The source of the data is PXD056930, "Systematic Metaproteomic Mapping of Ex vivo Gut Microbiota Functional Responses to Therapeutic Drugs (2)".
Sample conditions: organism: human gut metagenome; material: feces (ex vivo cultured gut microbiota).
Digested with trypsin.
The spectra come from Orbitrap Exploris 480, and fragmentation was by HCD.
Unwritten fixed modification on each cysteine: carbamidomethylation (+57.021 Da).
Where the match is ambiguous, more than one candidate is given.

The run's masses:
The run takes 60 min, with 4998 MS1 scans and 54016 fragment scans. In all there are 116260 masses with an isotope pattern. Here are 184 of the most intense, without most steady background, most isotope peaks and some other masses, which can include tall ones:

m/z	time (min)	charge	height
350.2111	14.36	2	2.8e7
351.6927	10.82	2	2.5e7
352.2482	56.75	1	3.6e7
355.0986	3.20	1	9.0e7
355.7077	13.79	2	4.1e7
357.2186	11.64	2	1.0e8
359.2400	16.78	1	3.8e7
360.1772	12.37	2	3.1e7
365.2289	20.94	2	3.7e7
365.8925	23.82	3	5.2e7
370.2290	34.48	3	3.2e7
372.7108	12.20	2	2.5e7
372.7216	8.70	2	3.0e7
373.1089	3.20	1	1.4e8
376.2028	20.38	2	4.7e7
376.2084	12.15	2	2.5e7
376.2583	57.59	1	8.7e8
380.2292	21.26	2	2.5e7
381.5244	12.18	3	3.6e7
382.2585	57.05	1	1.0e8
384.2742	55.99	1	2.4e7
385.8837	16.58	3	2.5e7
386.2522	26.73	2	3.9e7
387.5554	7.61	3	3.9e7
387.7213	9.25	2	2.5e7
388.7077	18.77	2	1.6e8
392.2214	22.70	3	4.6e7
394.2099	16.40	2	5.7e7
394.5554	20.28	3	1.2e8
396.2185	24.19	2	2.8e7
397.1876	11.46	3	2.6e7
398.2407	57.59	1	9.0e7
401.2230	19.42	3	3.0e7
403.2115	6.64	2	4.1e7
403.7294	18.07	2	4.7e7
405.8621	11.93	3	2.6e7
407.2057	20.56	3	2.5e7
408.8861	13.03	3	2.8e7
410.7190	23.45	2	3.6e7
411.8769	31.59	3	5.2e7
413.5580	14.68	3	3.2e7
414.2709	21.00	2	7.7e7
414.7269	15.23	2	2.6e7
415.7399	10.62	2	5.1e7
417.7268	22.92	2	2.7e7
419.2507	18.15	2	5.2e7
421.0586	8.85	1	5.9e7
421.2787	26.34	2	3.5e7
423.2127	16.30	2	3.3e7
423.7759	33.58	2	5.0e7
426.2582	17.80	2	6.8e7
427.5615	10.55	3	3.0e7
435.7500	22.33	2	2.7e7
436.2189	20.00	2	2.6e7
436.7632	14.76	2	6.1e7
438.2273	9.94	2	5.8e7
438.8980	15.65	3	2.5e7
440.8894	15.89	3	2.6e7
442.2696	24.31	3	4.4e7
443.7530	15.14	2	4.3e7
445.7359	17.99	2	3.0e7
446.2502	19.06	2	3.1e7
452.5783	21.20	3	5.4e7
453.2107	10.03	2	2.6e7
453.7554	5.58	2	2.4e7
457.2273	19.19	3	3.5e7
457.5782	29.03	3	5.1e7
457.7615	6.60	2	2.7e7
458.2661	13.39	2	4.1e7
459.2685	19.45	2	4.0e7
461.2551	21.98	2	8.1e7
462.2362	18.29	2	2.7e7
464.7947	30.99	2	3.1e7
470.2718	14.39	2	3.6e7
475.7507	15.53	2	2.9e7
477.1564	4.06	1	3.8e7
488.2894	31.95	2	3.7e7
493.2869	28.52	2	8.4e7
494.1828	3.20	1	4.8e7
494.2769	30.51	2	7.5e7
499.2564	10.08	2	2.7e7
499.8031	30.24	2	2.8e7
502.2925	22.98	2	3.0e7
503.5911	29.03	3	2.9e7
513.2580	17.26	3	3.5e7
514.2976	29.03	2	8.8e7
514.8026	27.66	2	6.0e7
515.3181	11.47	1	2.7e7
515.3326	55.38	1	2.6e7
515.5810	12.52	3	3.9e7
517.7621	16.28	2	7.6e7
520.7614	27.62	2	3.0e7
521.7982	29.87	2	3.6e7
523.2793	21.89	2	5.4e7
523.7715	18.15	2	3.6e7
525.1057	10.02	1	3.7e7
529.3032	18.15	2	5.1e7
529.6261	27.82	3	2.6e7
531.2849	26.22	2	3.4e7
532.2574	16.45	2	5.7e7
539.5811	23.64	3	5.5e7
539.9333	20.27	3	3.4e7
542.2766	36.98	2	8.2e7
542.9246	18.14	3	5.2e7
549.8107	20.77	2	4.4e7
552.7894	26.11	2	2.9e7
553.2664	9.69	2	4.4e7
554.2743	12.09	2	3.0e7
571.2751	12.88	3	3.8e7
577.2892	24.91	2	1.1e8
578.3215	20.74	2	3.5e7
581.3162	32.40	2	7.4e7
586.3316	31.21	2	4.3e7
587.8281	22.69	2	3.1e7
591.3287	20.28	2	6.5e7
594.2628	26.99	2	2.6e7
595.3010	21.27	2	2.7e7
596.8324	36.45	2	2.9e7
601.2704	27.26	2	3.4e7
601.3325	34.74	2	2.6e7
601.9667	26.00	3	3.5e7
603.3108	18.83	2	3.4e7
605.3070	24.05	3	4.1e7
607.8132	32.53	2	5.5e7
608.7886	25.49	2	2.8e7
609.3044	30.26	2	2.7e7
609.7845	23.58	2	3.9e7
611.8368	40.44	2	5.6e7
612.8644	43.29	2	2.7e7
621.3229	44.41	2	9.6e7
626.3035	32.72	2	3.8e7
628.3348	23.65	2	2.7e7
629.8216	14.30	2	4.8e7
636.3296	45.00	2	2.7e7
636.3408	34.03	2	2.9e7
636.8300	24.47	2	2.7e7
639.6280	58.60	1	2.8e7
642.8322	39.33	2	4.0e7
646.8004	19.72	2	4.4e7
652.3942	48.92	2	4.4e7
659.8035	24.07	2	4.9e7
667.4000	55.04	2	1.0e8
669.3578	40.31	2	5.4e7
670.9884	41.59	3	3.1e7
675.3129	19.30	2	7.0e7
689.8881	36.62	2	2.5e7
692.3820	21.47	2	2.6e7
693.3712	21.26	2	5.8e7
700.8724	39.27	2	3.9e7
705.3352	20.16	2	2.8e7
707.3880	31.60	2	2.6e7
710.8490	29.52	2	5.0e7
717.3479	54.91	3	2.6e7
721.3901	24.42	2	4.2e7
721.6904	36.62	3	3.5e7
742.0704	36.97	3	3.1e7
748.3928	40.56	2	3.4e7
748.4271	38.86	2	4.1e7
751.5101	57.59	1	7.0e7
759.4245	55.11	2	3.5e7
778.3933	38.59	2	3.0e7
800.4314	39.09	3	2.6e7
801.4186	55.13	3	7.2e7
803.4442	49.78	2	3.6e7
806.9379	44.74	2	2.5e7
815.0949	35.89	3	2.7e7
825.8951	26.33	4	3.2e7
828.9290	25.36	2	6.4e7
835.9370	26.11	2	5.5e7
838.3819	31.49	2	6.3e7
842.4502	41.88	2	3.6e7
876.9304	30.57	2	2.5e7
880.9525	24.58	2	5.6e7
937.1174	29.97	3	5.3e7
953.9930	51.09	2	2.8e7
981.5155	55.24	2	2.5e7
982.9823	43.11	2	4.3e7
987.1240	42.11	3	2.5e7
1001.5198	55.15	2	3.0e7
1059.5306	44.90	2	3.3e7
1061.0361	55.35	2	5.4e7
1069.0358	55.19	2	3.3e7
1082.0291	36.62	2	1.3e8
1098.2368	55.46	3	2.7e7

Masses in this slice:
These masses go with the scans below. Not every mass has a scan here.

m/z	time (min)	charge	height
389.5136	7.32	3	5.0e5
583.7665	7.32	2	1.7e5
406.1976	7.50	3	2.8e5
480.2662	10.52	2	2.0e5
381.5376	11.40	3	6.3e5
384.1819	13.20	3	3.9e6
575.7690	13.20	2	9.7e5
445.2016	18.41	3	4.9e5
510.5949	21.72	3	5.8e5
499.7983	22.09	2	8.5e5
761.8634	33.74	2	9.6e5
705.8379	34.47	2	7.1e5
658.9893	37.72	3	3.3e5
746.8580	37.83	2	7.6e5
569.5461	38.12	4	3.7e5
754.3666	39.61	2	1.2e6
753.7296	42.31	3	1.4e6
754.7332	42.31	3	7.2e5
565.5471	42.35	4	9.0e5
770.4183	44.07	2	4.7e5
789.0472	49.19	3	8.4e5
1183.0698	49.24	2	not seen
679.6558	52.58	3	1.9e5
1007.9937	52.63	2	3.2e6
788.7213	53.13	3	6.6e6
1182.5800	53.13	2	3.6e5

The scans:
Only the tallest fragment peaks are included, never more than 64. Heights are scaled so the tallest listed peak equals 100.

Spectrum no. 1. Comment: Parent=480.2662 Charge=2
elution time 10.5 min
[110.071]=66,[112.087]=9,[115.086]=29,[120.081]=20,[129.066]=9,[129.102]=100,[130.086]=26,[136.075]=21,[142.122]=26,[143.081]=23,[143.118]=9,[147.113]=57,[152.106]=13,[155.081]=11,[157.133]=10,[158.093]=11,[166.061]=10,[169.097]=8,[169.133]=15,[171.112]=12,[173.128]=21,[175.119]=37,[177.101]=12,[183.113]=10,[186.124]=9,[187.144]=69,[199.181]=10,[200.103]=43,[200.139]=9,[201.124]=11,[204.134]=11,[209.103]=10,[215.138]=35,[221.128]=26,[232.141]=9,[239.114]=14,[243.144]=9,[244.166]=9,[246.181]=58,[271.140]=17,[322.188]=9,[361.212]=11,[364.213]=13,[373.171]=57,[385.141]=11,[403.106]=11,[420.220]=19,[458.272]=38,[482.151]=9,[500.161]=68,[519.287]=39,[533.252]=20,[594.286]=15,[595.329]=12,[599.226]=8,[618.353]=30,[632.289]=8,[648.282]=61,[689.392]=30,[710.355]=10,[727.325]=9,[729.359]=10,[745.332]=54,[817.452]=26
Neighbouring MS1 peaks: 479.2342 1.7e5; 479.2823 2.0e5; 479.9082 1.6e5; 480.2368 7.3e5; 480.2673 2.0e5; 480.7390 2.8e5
Interpreted peaks: 175.119 = y1 +R | 232.141 = y2 +G | 420.220 = y4 +ST | 519.287 = y5 +V | 618.353 = y6 +V | 689.392 = y7 +A | 817.452 = y9 +GA | 143.081 = b2 +AA | 200.103 = b3 +G | 271.140 = b4 +A | 158.093 = y1-NH3 | 115.086 = a2 | 243.144 = a4 | 112.087 = imm. R-NH3
Peptide candidates: {"AAGAAVVSTGR": "99%"}

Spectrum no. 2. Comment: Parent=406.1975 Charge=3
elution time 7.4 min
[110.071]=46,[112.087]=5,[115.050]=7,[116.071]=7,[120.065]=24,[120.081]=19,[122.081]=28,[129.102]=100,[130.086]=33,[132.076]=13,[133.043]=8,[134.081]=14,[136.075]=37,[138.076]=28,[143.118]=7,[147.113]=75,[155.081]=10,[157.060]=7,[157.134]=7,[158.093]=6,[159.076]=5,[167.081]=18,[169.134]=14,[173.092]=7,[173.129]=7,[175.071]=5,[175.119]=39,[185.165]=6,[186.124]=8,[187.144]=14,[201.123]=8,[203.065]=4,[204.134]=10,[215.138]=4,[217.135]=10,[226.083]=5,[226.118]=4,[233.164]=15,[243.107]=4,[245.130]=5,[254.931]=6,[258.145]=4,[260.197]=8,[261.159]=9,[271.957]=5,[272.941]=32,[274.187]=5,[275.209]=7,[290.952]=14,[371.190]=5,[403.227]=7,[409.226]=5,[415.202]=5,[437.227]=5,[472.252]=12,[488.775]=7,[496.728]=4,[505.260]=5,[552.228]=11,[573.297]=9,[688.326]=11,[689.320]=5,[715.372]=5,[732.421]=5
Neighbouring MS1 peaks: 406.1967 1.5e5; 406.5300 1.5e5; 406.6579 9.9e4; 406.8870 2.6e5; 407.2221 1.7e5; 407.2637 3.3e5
Interpreted peaks: -
Peptide candidates: not identified

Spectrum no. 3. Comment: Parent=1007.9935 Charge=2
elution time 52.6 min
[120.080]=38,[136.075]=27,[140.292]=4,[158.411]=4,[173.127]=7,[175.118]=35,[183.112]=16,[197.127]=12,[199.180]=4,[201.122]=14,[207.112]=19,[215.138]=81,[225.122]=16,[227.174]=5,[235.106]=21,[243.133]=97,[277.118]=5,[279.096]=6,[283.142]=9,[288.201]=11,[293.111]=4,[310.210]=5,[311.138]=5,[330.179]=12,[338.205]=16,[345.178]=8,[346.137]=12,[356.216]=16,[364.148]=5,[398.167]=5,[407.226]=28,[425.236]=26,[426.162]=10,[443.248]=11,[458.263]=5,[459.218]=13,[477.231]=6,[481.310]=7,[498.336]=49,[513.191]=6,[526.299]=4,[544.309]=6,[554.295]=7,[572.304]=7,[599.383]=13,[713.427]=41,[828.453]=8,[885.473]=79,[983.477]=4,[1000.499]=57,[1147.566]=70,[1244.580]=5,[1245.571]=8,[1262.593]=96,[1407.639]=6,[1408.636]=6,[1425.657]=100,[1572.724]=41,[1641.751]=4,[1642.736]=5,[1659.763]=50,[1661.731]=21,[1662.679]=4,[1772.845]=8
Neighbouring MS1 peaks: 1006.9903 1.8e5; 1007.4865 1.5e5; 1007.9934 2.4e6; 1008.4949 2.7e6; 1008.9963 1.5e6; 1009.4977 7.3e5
Interpreted peaks: 175.118 = y1 +R | 288.201 = y2 +I | 498.336 = y4 +PI | 599.383 = y5 +T | 713.427 = y6 +N | 828.453 = y7 +D | 885.473 = y8 +G | 1000.499 = y9 +D | 1147.566 = y10 +F | 1262.593 = y11 +D | 1425.657 = y12 +Y | 1572.724 = y13 +F | 1659.763 = y14 +S | 1772.845 = y15 +L | 243.133 = b2 +EL | 356.216 = b3 +L | 443.248 = b4 +S | 481.310 = y4-NH3 | 983.477 = y9-NH3 | 1244.580 = y11-H2O | 1245.571 = y11-NH3 | 1407.639 = y12-H2O | 1408.636 = y12-NH3 | 1641.751 = y14-H2O | 1642.736 = y14-NH3 | 225.122 = b2-H2O | 338.205 = b3-H2O | 425.236 = b4-H2O | 572.304 = b5-H2O | 215.138 = a2 | 173.127 = internal LS-CO | 183.112 = internal LS-H2O | 199.180 = internal LL-CO | 201.122 = internal LS | 207.112 = internal SF-CO | 227.174 = internal LL | 235.106 = internal SF | 279.096 = internal YD | 283.142 = internal FY-CO | 311.138 = internal FY | 398.167 = internal SFY | 426.162 = internal FYD | 513.191 = internal SFYD | 120.080 = imm. F | 136.075 = imm. Y
Peptide candidates: {"ELLSFYDFDGDNTPIIR": "99%"}

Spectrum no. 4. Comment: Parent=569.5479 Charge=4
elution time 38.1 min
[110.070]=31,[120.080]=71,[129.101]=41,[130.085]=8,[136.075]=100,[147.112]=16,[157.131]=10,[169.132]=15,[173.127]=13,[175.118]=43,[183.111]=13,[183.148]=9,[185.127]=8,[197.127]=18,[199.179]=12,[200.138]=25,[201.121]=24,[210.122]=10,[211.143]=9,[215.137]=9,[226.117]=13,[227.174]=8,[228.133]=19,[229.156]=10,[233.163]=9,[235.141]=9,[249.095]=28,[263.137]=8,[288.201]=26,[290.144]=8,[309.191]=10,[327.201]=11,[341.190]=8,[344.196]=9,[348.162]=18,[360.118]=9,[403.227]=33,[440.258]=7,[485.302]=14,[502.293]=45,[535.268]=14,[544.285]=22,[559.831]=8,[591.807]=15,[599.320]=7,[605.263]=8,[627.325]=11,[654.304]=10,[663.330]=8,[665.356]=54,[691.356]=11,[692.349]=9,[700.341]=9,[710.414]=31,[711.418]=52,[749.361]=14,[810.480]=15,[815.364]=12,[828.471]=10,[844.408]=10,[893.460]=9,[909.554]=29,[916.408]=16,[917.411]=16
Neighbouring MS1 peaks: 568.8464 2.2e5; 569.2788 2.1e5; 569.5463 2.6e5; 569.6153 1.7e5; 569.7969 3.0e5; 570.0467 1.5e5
Interpreted peaks: 175.118 = y1 +R | 290.144 = y2 +D | 403.227 = y3 +L | 502.293 = y4 +V | 665.356 = y5 +Y | 893.460 = y7 +DI | 129.101 = b2^2 +KK | 485.302 = b4 +EV | 844.408 = b7 +PM[Oxidation]D | 535.268 = b9^2 +PQ | 591.807 = b10^2 +L | 627.325 = b11^2 +A | 749.361 = b13^2 +ED | 360.118 = internal PM[Oxidation]D | 654.304 = internal PQLAED | 136.075 = imm. Y
Peptide candidates: {"KKEVPM[Oxidation]DPQLAEDIYVLDR": "99%"}

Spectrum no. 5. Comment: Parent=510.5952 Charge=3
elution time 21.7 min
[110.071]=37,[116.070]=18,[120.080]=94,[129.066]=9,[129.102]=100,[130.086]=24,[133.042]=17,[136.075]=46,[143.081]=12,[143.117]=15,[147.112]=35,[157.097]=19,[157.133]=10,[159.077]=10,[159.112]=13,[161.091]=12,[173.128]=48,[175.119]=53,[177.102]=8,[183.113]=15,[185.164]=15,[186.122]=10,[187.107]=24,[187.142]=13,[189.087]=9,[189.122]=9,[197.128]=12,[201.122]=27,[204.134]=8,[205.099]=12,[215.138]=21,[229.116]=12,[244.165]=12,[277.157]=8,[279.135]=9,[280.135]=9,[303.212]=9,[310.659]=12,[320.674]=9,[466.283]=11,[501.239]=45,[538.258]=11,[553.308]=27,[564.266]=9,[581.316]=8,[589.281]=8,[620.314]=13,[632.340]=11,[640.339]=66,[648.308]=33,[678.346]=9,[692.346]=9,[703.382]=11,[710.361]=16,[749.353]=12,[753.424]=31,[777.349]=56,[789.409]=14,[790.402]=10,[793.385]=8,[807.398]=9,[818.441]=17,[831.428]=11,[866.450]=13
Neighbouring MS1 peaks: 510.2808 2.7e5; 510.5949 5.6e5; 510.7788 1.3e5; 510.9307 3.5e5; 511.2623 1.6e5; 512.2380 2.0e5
Interpreted peaks: 175.119 = y1 +R | 303.212 = y2 +K | 553.308 = y4 +SY | 277.157 = y4^2 | 640.339 = y5 +S | 320.674 = y5^2 | 753.424 = y6 +L | 501.239 = b4 | 648.308 = b5 +F | 777.349 = b6 +E | 620.314 = a5 | 749.353 = a6 | 120.080 = imm. F | 136.075 = imm. Y
Peptide candidates: {"SREQFELSSYKR": "99%"}

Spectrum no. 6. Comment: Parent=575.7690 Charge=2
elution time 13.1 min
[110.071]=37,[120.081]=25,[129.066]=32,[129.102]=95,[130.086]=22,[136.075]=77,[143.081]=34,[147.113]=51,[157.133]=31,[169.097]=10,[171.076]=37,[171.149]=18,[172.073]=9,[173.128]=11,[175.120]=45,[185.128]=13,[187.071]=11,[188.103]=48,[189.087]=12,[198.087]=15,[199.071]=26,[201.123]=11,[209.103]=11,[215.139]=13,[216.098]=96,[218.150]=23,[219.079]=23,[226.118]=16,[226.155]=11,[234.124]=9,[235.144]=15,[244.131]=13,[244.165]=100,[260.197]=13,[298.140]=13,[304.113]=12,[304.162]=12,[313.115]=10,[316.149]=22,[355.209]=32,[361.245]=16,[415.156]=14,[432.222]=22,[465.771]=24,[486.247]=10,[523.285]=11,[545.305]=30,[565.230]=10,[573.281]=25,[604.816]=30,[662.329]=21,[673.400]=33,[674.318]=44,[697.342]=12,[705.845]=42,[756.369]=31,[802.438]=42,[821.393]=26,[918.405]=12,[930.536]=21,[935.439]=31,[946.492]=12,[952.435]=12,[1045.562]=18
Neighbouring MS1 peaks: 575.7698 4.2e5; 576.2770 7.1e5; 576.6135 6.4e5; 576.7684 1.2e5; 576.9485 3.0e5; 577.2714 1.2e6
Interpreted peaks: 147.113 = y1 +K | 218.150 = y2 +A | 355.209 = y3 +H | 486.247 = y4 +M | 573.281 = y5 +S | 821.393 = y7 +FT | 935.439 = y8 +N | 216.098 = b2 +TN | 129.102 = y1-H2O | 130.086 = y1-NH3 | 201.123 = y2-NH3 | 918.405 = y8-NH3 | 198.087 = b2-H2O | 199.071 = b2-NH3 | 313.115 = b3-NH3 | 188.103 = a2 | 110.071 = imm. H | 120.081 = imm. F
Peptide candidates: {"TNNFTSMHAK": "99%"}
Further peaks fit a co-eluting peptide: NTTSDYDKEKLQER/3 at m/z 576.28, with 175.120 = y1 | 304.162 = y2 | 432.222 = y3 | 545.305 = y4 | 673.400 = y5 | 802.438 = y6 | 930.536 = y7 | 1045.562 = y8

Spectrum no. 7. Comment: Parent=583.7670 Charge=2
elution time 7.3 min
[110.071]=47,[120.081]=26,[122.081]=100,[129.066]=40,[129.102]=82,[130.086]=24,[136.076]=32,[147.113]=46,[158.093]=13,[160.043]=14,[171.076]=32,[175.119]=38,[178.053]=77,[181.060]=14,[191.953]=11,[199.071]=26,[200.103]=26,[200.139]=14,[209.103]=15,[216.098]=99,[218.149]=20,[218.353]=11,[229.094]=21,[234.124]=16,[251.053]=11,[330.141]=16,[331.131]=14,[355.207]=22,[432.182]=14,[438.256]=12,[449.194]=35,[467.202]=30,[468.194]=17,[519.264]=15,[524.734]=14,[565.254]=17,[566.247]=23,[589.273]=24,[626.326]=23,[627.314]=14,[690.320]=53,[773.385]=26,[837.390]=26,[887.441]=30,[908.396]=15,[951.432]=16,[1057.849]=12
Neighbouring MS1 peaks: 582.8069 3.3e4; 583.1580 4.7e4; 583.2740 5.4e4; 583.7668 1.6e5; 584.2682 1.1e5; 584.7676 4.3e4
Relative to scan 6, the neutral mass is about 16.00 Da heavier. The peaks in common include that scan's b2, y1, y2 and y3. Moved by the same mass: scan 6's y5 to 589.273, y7 to 837.390, y8 to 951.432.
Interpreted peaks: 147.113 = y1 +K | 218.149 = y2 +A | 355.207 = y3 +H | 589.273 = y5 +SM[Oxidation] | 690.320 = y6 +T | 837.390 = y7 +F | 951.432 = y8 +N | 216.098 = b2 +TN | 330.141 = b3 +N | 129.102 = y1-H2O | 130.086 = y1-NH3 | 200.139 = y2-H2O | 626.326 = y6-CH4SO | 524.734 = y9-NH3^2 | 199.071 = b2-NH3 | 110.071 = imm. H | 120.081 = imm. F
Peptide candidates: {"TNNFTSM[Oxidation]HAK": "99%"}

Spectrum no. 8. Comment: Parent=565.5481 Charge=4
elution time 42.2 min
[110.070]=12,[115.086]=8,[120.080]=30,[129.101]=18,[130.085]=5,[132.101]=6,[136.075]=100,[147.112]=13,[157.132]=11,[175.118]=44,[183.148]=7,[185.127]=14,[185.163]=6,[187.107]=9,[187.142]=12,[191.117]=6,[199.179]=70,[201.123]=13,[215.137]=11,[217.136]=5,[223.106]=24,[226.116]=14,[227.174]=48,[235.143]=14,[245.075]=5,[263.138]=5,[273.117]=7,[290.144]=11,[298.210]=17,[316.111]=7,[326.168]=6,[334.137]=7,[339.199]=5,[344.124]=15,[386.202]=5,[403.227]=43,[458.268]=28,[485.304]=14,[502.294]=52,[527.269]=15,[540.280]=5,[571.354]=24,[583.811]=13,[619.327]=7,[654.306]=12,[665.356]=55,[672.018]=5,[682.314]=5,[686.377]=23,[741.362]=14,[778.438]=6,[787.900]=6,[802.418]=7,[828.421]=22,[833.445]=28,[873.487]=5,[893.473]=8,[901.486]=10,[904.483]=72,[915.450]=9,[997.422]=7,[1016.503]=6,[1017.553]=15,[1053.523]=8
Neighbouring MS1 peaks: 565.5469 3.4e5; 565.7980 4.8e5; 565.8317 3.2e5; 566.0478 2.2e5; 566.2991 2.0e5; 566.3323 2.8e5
Against scan 4, the neutral mass is about 16.00 Da lighter. The peaks in common include scan 4's b2^2, b4, y1, y2, y3, y4, y5 and y7. Moved by the same mass, divided by the ion's charge: scan 4's b7 to 828.421, b9^2 to 527.269, b10^2 to 583.811, b11^2 to 619.327, b13^2 to 741.362.
Interpreted peaks: 175.118 = y1 +R | 290.144 = y2 +D | 403.227 = y3 +L | 502.294 = y4 +V | 665.356 = y5 +Y | 778.438 = y6 +I | 893.473 = y7 +D | 129.101 = b2^2 +KK | 485.304 = b4 +EV | 828.421 = b7 +PMD | 1053.523 = b9 +PQ | 527.269 = b9^2 | 583.811 = b10^2 +L | 619.327 = b11^2 +A | 741.362 = b13^2 +ED | 273.117 = y2-NH3 | 386.202 = y3-NH3 | 316.111 = internal AED | 326.168 = internal EVP | 339.199 = internal PQL | 344.124 = internal PMD | 654.306 = internal PQLAED | 682.314 = internal PMDPQL | 136.075 = imm. Y
Peptide candidates: {"KKEVPMDPQLAEDIYVLDR": "99%"}

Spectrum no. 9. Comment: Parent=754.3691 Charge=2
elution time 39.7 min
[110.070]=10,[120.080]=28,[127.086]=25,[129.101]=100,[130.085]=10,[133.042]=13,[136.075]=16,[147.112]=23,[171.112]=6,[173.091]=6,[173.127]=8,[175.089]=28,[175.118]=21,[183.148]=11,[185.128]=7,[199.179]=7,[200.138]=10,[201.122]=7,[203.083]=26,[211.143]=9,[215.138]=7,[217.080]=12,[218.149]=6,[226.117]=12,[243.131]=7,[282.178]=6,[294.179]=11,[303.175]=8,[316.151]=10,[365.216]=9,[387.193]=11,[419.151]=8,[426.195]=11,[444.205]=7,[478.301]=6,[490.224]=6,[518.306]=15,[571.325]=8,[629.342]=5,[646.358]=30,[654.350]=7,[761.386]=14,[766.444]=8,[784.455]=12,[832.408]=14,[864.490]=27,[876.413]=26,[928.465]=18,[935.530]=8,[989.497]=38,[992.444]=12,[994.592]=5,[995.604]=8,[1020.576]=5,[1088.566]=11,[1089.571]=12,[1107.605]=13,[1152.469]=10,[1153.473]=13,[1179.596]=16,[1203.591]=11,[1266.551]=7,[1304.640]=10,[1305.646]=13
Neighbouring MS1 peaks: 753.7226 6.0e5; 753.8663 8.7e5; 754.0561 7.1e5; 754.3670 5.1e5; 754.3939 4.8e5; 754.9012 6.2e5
Interpreted peaks: 175.118 = y1 +R | 518.306 = y4 +PVF | 646.358 = y5 +Q | 761.386 = y6 +D | 876.413 = y7 +D | 989.497 = y8 +L | 1088.566 = y9 +V | 1203.591 = y10 +D | 1304.640 = y11 +T | 203.083 = b2 +AM | 629.342 = y5-NH3 | 175.089 = a2 | 120.080 = imm. F | 1089.571 = y9 M+1 | 1305.646 = y11 M+1
Peptide candidates: {"AMTDVLDDQPVFR as its M+1 isotope": "99%"}

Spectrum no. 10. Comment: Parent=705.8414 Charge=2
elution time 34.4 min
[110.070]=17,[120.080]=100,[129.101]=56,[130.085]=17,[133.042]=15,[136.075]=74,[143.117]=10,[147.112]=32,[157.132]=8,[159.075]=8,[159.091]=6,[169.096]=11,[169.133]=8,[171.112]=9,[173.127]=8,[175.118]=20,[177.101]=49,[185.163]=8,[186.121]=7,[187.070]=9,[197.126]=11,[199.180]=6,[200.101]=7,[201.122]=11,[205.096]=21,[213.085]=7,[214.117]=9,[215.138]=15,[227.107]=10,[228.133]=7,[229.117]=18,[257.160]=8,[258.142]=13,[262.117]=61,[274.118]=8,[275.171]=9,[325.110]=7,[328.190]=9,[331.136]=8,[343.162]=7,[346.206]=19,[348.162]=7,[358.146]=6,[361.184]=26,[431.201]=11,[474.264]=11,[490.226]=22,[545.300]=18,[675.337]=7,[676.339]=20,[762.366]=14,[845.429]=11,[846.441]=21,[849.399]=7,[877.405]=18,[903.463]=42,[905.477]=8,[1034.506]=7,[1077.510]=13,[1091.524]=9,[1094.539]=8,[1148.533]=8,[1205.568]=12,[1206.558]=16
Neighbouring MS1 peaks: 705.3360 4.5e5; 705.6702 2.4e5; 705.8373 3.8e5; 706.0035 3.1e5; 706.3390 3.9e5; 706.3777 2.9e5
Interpreted peaks: 147.112 = y1 +K | 275.171 = y2 +Q | 346.206 = y3 +A | 474.264 = y4 +Q | 545.300 = y5 +A | 676.339 = y6 +M | 846.441 = y8 +GL | 903.463 = y9 +G | 1034.506 = y10 +M | 1091.524 = y11 +G | 1205.568 = y13 +GG | 205.096 = b2 +GF | 262.117 = b3 +G | 129.101 = y1-H2O | 130.085 = y1-NH3 | 257.160 = y2-H2O | 258.142 = y2-NH3 | 358.146 = b5-H2O | 177.101 = a2 | 143.117 = internal GL-CO | 171.112 = internal GL | 200.101 = internal AQ | 228.133 = internal GGL | 120.080 = imm. F
Peptide candidates: {"GFGGGMGGLMAQAQK as its M+1 isotope": "99%"}

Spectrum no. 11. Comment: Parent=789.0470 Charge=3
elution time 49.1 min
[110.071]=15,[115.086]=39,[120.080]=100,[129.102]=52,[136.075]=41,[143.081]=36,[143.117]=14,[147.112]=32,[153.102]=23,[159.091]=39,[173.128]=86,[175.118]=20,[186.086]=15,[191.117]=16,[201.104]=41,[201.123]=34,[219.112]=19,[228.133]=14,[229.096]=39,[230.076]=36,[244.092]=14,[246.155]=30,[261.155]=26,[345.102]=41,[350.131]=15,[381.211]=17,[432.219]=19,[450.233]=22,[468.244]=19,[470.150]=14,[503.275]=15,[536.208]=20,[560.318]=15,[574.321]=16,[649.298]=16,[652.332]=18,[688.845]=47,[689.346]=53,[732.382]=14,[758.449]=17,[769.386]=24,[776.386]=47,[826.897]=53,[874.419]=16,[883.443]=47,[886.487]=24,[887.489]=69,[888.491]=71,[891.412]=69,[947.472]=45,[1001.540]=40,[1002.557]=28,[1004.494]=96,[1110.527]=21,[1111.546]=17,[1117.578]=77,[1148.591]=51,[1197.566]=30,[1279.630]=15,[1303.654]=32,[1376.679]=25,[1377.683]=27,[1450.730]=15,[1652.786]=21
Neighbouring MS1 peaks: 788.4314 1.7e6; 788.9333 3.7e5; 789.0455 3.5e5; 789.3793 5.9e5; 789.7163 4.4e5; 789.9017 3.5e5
Interpreted peaks: 175.118 = y1 +R | 246.155 = y2 +A | 432.219 = y4 +GE | 560.318 = y5 +K | 689.346 = y6 +E | 776.386 = y7 +S | 891.412 = y8 +D | 1004.494 = y9 +L | 1117.578 = y10 +L | 1303.654 = y11 +W | 652.332 = y11^2 | 1450.730 = y12 +F | 769.386 = y13^2 +S | 1652.786 = y14 +N[Deamidated] | 826.897 = y14^2 | 883.443 = y15^2 +L | 143.081 = b2 +AA | 470.150 = b5-NH3 | 115.086 = a2 | 186.086 = internal AN | 230.076 = internal ND | 345.102 = internal NDD | 350.131 = internal N[Deamidated]SF | 536.208 = internal N[Deamidated]SFW | 120.080 = imm. F | 159.091 = imm. W
Peptide candidates: {"AANDDLLN[Deamidated]SFWLLDSEKGEAR": "99%"}

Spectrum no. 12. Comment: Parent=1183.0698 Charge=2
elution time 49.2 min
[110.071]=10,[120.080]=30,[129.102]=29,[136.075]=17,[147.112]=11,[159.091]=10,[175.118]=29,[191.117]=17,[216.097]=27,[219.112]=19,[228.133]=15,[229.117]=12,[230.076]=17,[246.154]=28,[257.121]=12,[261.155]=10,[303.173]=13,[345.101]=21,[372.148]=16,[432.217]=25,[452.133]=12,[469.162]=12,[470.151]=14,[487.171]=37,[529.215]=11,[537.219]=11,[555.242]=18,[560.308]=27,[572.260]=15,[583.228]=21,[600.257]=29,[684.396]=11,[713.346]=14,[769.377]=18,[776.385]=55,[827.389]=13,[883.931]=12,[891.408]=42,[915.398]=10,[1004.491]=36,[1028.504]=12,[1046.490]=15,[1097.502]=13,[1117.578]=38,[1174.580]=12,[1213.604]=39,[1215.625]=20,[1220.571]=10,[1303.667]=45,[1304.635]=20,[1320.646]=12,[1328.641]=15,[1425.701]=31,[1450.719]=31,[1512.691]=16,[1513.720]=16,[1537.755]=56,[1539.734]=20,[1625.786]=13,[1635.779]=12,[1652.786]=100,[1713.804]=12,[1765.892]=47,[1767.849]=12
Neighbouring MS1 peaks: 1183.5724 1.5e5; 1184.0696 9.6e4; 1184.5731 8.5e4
Same neutral mass as scan 11, at another charge and at about the same time. The peaks in common include that scan's y7, y8, y9, y10, y11, y12, y13^2 and y14.
Interpreted peaks: 175.118 = y1 +R | 246.154 = y2 +A | 432.217 = y4 +GE | 560.308 = y5 +K | 776.385 = y7 +SE | 891.408 = y8 +D | 1004.491 = y9 +L | 1117.578 = y10 +L | 1303.667 = y11 +W | 1450.719 = y12 +F | 1537.755 = y13 +S | 769.377 = y13^2 | 1652.786 = y14 +N[Deamidated] | 257.121 = b3 +AAN | 372.148 = b4 +D | 487.171 = b5 +D | 600.257 = b6 +L | 713.346 = b7 +L | 915.398 = b9 +N[Deamidated]S | 1046.490 = y18-NH3^2 | 469.162 = b5-H2O | 470.151 = b5-NH3 | 583.228 = b6-NH3 | 572.260 = a6 | 229.117 = internal DL | 230.076 = internal ND | 345.101 = internal NDD | 120.080 = imm. F | 159.091 = imm. W
Peptide candidates: {"AANDDLLN[Deamidated]SFWLLDSEKGEAR": "99%"}

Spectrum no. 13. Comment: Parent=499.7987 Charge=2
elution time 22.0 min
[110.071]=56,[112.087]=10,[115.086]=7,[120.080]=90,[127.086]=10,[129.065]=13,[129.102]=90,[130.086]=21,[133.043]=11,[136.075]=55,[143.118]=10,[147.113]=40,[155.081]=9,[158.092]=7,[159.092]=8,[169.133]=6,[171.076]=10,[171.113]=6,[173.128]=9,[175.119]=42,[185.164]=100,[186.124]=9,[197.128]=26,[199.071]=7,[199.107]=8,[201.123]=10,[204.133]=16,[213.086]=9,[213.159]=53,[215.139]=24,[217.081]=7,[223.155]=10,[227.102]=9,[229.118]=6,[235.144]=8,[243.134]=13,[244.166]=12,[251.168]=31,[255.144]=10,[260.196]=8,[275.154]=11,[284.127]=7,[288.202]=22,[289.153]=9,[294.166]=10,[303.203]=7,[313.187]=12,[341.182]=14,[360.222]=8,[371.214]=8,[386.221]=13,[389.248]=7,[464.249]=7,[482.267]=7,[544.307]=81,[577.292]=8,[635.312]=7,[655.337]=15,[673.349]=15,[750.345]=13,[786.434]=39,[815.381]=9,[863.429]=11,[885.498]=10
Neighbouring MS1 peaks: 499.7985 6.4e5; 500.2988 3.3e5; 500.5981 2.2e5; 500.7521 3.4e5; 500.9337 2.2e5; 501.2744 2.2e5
Interpreted peaks: 147.113 = y1 +K | 204.133 = y2 +G | 303.203 = y3 +V | 360.222 = y4 +G | 544.307 = y6 +PS | 673.349 = y7 +E | 786.434 = y8 +I | 885.498 = y9 +V | 213.159 = b2 +IV | 129.102 = y1-H2O | 130.086 = y1-NH3 | 186.124 = y2-H2O | 655.337 = y7-H2O | 185.164 = a2 | 341.182 = internal PSGV
Peptide candidates: {"IVIEPSGVGK": "99%"}

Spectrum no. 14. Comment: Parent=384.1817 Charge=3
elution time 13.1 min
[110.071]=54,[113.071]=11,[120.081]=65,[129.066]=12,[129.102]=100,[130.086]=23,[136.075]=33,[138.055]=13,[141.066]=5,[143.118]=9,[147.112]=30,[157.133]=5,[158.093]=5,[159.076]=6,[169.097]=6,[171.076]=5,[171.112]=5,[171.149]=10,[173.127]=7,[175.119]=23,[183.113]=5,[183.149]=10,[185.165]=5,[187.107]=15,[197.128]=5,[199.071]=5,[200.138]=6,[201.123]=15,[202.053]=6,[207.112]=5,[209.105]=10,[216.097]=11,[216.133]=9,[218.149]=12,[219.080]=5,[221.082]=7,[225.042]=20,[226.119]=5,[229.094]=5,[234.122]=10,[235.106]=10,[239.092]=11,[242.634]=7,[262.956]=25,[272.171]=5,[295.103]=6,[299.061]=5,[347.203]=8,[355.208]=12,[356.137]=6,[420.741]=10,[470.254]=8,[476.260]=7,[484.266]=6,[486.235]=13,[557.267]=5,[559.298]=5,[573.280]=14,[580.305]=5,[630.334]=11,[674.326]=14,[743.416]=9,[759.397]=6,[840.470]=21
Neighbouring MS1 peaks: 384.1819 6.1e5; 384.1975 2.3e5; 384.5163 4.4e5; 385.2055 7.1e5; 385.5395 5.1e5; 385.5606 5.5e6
Same neutral mass as scan 6, at another charge and at about the same time. Recurring here: scan 6's b2, y1, y2, y3 and y5.
Interpreted peaks: 147.112 = y1 +K | 218.149 = y2 +A | 355.208 = y3 +H | 573.280 = y5 +SM | 674.326 = y6 +T | 216.097 = b2 +TN | 129.102 = y1-H2O | 130.086 = y1-NH3 | 200.138 = y2-H2O | 201.123 = y2-NH3 | 199.071 = b2-NH3 | 356.137 = internal SMH | 110.071 = imm. H | 120.081 = imm. F
Peptide candidates: {"TNNFTSMHAK": "99%"}

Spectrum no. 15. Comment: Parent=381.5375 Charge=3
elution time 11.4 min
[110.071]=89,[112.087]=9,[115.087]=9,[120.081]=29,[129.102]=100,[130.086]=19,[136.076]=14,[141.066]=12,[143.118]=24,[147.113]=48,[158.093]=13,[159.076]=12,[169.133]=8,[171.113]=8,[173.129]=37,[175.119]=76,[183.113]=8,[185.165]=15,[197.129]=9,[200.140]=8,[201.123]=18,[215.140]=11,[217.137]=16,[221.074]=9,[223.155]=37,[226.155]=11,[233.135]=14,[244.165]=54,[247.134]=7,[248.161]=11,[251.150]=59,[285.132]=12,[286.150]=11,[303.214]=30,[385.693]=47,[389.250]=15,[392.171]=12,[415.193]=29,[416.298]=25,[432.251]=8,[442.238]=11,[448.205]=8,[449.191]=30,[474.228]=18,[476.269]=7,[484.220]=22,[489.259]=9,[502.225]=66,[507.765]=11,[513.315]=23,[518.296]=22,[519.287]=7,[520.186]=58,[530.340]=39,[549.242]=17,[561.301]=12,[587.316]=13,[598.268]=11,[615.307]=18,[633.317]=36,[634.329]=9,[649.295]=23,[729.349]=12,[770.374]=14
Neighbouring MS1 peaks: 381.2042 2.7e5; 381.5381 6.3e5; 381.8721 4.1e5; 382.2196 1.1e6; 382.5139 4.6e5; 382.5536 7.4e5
Interpreted peaks: 175.119 = y1 +R | 389.250 = y3 +TI | 518.296 = y4 +E | 633.317 = y5 +D | 770.374 = y6 +H | 385.693 = y6^2 | 442.238 = y7^2 +L | 507.765 = y8^2 +M | 158.093 = y1-NH3 | 615.307 = y5-H2O | 247.134 = b4-NH3^2 | 110.071 = imm. H | 112.087 = imm. R-NH3
Peptide candidates: {"KMLHDETIR": "99%"}

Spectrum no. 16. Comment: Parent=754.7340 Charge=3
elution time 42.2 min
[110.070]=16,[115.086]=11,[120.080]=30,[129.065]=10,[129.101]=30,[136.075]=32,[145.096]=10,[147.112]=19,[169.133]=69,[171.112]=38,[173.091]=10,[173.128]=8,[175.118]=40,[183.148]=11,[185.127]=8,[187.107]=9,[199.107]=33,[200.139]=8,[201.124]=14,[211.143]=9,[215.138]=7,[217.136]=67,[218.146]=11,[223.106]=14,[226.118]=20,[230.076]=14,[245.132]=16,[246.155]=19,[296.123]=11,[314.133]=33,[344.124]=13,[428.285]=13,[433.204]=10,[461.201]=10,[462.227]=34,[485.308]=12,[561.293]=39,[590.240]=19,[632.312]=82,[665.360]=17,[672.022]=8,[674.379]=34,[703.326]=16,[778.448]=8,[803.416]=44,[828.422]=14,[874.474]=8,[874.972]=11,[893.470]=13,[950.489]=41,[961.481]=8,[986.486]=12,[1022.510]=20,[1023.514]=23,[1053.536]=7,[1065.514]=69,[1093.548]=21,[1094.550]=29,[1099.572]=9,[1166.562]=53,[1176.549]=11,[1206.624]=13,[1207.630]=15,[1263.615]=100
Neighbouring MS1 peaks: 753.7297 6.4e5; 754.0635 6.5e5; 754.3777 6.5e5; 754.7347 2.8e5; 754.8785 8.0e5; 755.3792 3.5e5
Interpreted peaks: 175.118 = y1 +R | 665.360 = y5 | 778.448 = y6 +I | 893.470 = y7 +D | 1022.510 = y8 +E | 1093.548 = y9 +A | 1206.624 = y10 +L | 129.101 = b2^2 +KK | 485.308 = b4 +EV | 828.422 = b7 +PMD | 1053.536 = b9 +PQ | 136.075 = imm. Y | 1023.514 = y8 M+1 | 1094.550 = y9 M+1 | 1207.630 = y10 M+1
Peptide candidates: {"KKEVPMDPQLAEDIYVLDR as its M+3 isotope": "99%"}

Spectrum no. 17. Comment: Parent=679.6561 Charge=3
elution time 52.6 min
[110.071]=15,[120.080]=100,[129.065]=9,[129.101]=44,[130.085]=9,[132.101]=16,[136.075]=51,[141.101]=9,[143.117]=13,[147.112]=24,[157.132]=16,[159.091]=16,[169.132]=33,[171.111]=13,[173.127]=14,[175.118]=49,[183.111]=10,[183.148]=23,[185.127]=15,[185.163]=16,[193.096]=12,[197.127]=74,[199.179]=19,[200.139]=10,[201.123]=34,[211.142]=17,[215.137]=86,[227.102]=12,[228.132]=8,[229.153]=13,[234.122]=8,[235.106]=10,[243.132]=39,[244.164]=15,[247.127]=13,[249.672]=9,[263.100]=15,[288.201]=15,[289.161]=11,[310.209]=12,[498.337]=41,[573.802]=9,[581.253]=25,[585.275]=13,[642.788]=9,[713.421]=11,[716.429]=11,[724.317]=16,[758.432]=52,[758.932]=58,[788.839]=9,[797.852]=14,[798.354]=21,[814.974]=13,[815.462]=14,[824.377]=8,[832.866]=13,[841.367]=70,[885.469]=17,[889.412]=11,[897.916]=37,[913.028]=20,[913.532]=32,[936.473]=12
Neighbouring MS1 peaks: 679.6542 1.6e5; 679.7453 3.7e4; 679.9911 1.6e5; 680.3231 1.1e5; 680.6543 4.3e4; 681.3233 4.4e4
Compared with scan 3, the neutral mass is about 21.97 Da heavier. Shared peaks include scan 3's b2, y1, y2, y4, y6 and y8.
Interpreted peaks: 175.118 = y1 +R | 288.201 = y2 +I | 498.337 = y4 +PI | 249.672 = y4^2 | 713.421 = y6 +NT | 885.469 = y8 +GD | 585.275 = y10^2 +FD[Cation:Na] | 642.788 = y11^2 +D | 724.317 = y12^2 +Y | 797.852 = y13^2 +F | 841.367 = y14^2 +S | 897.916 = y15^2 +L | 243.132 = b2 +EL | 788.839 = y13-H2O^2 | 832.866 = y14-NH3^2 | 889.412 = y15-NH3^2 | 215.137 = a2 | 173.127 = internal LS-CO | 183.111 = internal LS-H2O | 183.148 = internal PI-CO | 201.123 = internal LS | 211.142 = internal PI | 235.106 = internal SF | 263.100 = internal DF | 120.080 = imm. F | 136.075 = imm. Y | 798.354 = y13^2 M+1
Peptide candidates: {"ELLSFYDFDGDNTPIIR with a sodium ion in place of a proton (+21.982 Da); the site is not settled": "90%"}

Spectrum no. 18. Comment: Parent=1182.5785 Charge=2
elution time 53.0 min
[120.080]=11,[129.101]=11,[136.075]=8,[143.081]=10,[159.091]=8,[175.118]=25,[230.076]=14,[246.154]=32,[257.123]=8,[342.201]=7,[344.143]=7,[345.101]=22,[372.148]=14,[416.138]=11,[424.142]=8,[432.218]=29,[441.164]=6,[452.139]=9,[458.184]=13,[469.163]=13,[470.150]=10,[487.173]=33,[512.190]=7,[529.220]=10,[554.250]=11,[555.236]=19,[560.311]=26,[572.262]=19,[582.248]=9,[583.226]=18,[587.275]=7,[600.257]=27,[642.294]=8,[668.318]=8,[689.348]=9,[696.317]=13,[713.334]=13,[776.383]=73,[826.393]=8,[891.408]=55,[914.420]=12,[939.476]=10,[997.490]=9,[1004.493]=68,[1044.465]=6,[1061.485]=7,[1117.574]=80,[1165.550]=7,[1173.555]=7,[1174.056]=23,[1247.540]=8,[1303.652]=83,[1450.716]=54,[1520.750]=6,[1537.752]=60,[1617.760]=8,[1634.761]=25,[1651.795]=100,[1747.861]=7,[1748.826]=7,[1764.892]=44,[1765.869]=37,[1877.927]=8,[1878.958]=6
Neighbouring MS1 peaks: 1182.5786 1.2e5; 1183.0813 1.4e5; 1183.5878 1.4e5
Compared with scan 11, this peptide measures about 0.98 Da lighter. Shared peaks include scan 11's y5, y6, y7, y8, y9, y10, y11 and y12. Shifted by that mass, divided by the ion's charge: that scan's y14 to 1651.795, y14^2 to 826.393.
Interpreted peaks: 175.118 = y1 +R | 246.154 = y2 +A | 432.218 = y4 +GE | 560.311 = y5 +K | 689.348 = y6 +E | 776.383 = y7 +S | 891.408 = y8 +D | 1004.493 = y9 +L | 1117.574 = y10 +L | 1303.652 = y11 +W | 1450.716 = y12 +F | 1537.752 = y13 +S | 1651.795 = y14 +N | 826.393 = y14^2 | 1764.892 = y15 +L | 939.476 = y16^2 +L | 143.081 = b2 +AA | 257.123 = b3 +N | 372.148 = b4 +D | 487.173 = b5 +D | 600.257 = b6 +L | 713.334 = b7 +L | 914.420 = b9 +NS | 1061.485 = b10 +F | 1634.761 = y14-NH3 | 1747.861 = y15-NH3 | 469.163 = b5-H2O | 470.150 = b5-NH3 | 582.248 = b6-H2O | 583.226 = b6-NH3 | 696.317 = b7-NH3 | 1044.465 = b10-NH3 | 572.262 = a6 | 1173.555 = parent-H2O^2 | 1174.056 = parent-NH3^2 | 230.076 = internal ND | 342.201 = internal DLL | 344.143 = internal DDL | 345.101 = internal NDD | 416.138 = internal ANDD | 458.184 = internal NDDL | 120.080 = imm. F | 159.091 = imm. W
Peptide candidates: {"AANDDLLNSFWLLDSEKGEAR": "99%"}

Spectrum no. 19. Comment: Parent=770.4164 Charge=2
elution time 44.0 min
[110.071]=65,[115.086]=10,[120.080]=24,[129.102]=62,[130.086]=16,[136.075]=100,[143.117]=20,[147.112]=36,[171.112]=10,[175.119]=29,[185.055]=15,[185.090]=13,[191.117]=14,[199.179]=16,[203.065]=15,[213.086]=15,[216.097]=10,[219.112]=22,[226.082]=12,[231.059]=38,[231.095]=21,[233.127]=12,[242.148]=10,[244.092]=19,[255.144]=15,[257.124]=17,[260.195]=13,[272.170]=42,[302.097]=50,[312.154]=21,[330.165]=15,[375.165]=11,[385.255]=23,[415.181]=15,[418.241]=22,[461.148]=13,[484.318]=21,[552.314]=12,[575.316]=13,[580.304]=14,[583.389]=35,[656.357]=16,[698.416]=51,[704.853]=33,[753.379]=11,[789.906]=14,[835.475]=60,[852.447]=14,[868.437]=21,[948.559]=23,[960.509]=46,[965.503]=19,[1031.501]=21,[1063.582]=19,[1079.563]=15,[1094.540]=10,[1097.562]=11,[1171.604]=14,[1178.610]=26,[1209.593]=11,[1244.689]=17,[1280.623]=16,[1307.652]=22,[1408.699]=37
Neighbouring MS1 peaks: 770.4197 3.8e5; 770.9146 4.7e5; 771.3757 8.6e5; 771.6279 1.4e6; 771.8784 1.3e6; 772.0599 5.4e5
Interpreted peaks: 147.112 = y1 +K | 260.195 = y2 +L | 960.509 = y9 | 1097.562 = y10 +H | 330.165 = b3 +DTL | 580.304 = b5 +LH | 1209.593 = b11 | 1280.623 = b12 +A | 129.102 = y1-H2O | 130.086 = y1-NH3 | 1079.563 = y10-H2O | 312.154 = b3-H2O | 552.314 = a5 | 110.071 = imm. H | 120.080 = imm. F
Peptide candidates: {"DTLLHPQFDAAALK": "80%"}

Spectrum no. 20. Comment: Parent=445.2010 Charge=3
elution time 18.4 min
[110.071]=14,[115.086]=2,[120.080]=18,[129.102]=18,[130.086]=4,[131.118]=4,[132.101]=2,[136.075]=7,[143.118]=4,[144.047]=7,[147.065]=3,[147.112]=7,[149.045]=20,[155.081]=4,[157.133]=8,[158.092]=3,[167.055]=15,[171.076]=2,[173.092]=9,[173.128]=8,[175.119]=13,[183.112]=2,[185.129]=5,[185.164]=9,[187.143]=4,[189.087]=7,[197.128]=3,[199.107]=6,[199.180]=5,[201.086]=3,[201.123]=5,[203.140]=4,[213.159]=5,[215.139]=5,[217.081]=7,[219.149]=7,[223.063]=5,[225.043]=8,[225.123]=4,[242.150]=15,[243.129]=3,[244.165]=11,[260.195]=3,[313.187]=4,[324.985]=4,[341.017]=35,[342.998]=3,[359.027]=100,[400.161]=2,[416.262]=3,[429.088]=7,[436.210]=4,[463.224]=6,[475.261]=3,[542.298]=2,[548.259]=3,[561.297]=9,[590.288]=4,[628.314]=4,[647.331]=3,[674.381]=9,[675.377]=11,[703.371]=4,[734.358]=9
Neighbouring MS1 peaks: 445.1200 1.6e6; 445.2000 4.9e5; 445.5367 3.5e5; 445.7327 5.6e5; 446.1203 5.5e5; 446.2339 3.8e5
Interpreted peaks: 175.119 = y1 +R | 548.259 = y5 | 647.331 = y6 +V | 734.358 = y7 +S | 436.210 = y8^2 +H | 201.086 = b2 +AE | 158.092 = y1-NH3 | 173.092 = a2 | 110.071 = imm. H | 120.080 = imm. F
Peptide candidates: {"AEDFHSVCAAAR": "99%"}

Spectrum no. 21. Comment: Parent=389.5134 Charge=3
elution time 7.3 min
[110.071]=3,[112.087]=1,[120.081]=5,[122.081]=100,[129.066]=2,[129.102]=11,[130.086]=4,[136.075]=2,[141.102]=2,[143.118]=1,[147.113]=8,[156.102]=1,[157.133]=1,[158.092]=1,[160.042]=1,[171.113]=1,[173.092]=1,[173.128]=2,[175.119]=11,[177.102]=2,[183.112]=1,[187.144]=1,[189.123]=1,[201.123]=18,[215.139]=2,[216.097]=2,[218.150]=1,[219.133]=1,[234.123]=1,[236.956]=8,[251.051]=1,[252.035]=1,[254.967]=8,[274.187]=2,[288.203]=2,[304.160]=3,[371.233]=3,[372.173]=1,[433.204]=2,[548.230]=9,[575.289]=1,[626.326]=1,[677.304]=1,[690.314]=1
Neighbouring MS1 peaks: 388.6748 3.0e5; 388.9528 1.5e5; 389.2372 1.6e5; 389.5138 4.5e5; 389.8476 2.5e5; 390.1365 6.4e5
Same neutral mass as scan 7, in a different charge state and at about the same time. Shared peaks include that scan's b2, y1, y2 and y6.
Interpreted peaks: 147.113 = y1 +K | 218.150 = y2 +A | 690.314 = y6 | 216.097 = b2 +TN | 129.102 = y1-H2O | 130.086 = y1-NH3 | 201.123 = y2-NH3 | 626.326 = y6-CH4SO | 110.071 = imm. H | 120.081 = imm. F
Peptide candidates: {"TNNFTSM[Oxidation]HAK": "90%"}

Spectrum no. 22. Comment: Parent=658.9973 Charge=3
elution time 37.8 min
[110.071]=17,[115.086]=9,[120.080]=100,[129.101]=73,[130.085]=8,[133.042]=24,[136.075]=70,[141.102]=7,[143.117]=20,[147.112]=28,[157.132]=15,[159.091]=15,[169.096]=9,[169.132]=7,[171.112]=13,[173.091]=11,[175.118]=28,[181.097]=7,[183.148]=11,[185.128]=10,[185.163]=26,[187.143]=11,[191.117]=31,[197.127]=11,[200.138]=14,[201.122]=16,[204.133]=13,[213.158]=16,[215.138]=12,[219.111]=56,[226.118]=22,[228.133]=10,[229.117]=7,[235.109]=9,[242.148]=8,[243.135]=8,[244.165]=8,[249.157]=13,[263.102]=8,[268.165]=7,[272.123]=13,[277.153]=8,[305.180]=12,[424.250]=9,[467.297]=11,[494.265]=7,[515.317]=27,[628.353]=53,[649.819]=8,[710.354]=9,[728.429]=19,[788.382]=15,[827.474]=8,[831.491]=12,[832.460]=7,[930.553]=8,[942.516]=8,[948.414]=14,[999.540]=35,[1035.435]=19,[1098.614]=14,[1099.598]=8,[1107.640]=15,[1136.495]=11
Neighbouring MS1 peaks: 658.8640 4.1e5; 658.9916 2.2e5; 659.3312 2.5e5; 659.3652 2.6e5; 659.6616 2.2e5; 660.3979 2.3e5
Interpreted peaks: 175.118 = y1 +R | 628.353 = y5 | 788.382 = y6 +C | 948.414 = y7 +C | 1035.435 = y8 +S | 1136.495 = y9 +T | 200.138 = b2 +AK | 467.297 = b5 +GPL | 120.080 = b3-H2O^2 | 169.096 = b4-NH3^2 | 268.165 = internal GPL | 133.042 = imm. C(cam) | 159.091 = imm. W
Peptide candidates: {"AKGPLPQFTSCCPAWVR": "99%"}

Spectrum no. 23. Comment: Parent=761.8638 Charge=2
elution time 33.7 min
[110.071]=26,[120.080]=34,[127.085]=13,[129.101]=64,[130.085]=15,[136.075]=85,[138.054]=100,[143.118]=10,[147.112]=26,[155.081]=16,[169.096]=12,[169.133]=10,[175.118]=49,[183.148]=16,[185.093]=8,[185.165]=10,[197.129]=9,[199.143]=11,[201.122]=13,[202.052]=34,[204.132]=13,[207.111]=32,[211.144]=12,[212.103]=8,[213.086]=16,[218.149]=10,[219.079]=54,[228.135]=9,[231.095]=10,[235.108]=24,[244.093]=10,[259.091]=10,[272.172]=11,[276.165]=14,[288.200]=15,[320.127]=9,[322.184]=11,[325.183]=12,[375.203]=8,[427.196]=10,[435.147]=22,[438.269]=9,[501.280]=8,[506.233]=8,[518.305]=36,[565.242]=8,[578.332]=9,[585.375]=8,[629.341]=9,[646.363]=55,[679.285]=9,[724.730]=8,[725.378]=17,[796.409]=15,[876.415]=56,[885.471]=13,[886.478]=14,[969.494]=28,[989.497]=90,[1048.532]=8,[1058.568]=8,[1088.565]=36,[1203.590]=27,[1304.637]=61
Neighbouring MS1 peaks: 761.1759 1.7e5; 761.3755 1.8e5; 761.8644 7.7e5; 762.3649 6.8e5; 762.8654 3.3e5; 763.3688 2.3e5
Interpreted peaks: 175.118 = y1 +R | 322.184 = y2 +F | 518.305 = y4 +PV | 646.363 = y5 +Q | 876.415 = y7 +DD | 989.497 = y8 +L | 1088.565 = y9 +V | 1203.590 = y10 +D | 1304.637 = y11 +T | 219.079 = b2 +AM[Oxidation] | 320.127 = b3 +T | 435.147 = b4 +D | 501.280 = y4-NH3 | 629.341 = y5-NH3 | 155.081 = b2-CH4SO | 325.183 = internal QPV | 120.080 = imm. F
Peptide candidates: {"AM[Oxidation]TDVLDDQPVFR": "99%"}

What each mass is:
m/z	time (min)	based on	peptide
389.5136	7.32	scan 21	TNNFTSM[Oxidation]HAK
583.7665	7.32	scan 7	TNNFTSM[Oxidation]HAK
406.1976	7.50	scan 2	unassigned
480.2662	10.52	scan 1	AAGAAVVSTGR
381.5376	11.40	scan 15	KMLHDETIR
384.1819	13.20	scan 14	TNNFTSMHAK
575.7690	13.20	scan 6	TNNFTSMHAK
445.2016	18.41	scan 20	AEDFHSVCAAAR
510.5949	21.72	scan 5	SREQFELSSYKR
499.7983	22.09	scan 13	IVIEPSGVGK
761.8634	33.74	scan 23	AM[Oxidation]TDVLDDQPVFR
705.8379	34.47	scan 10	GFGGGMGGLMAQAQK as its M+1 isotope
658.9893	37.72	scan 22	AKGPLPQFTSCCPAWVR
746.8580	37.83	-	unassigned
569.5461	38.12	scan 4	KKEVPM[Oxidation]DPQLAEDIYVLDR
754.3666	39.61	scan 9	AMTDVLDDQPVFR as its M+1 isotope
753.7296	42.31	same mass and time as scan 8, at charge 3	KKEVPMDPQLAEDIYVLDR
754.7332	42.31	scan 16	KKEVPMDPQLAEDIYVLDR as its M+3 isotope
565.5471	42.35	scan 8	KKEVPMDPQLAEDIYVLDR
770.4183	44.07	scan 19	DTLLHPQFDAAALK (uncertain)
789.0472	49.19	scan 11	AANDDLLN[Deamidated]SFWLLDSEKGEAR
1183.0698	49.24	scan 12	AANDDLLN[Deamidated]SFWLLDSEKGEAR
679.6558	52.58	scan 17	ELLSFYDFDGDNTPIIR with a sodium ion in place of a proton (+21.982 Da) (unlocalised)
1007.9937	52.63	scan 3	ELLSFYDFDGDNTPIIR
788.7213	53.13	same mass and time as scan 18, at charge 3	AANDDLLNSFWLLDSEKGEAR
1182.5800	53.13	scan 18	AANDDLLNSFWLLDSEKGEAR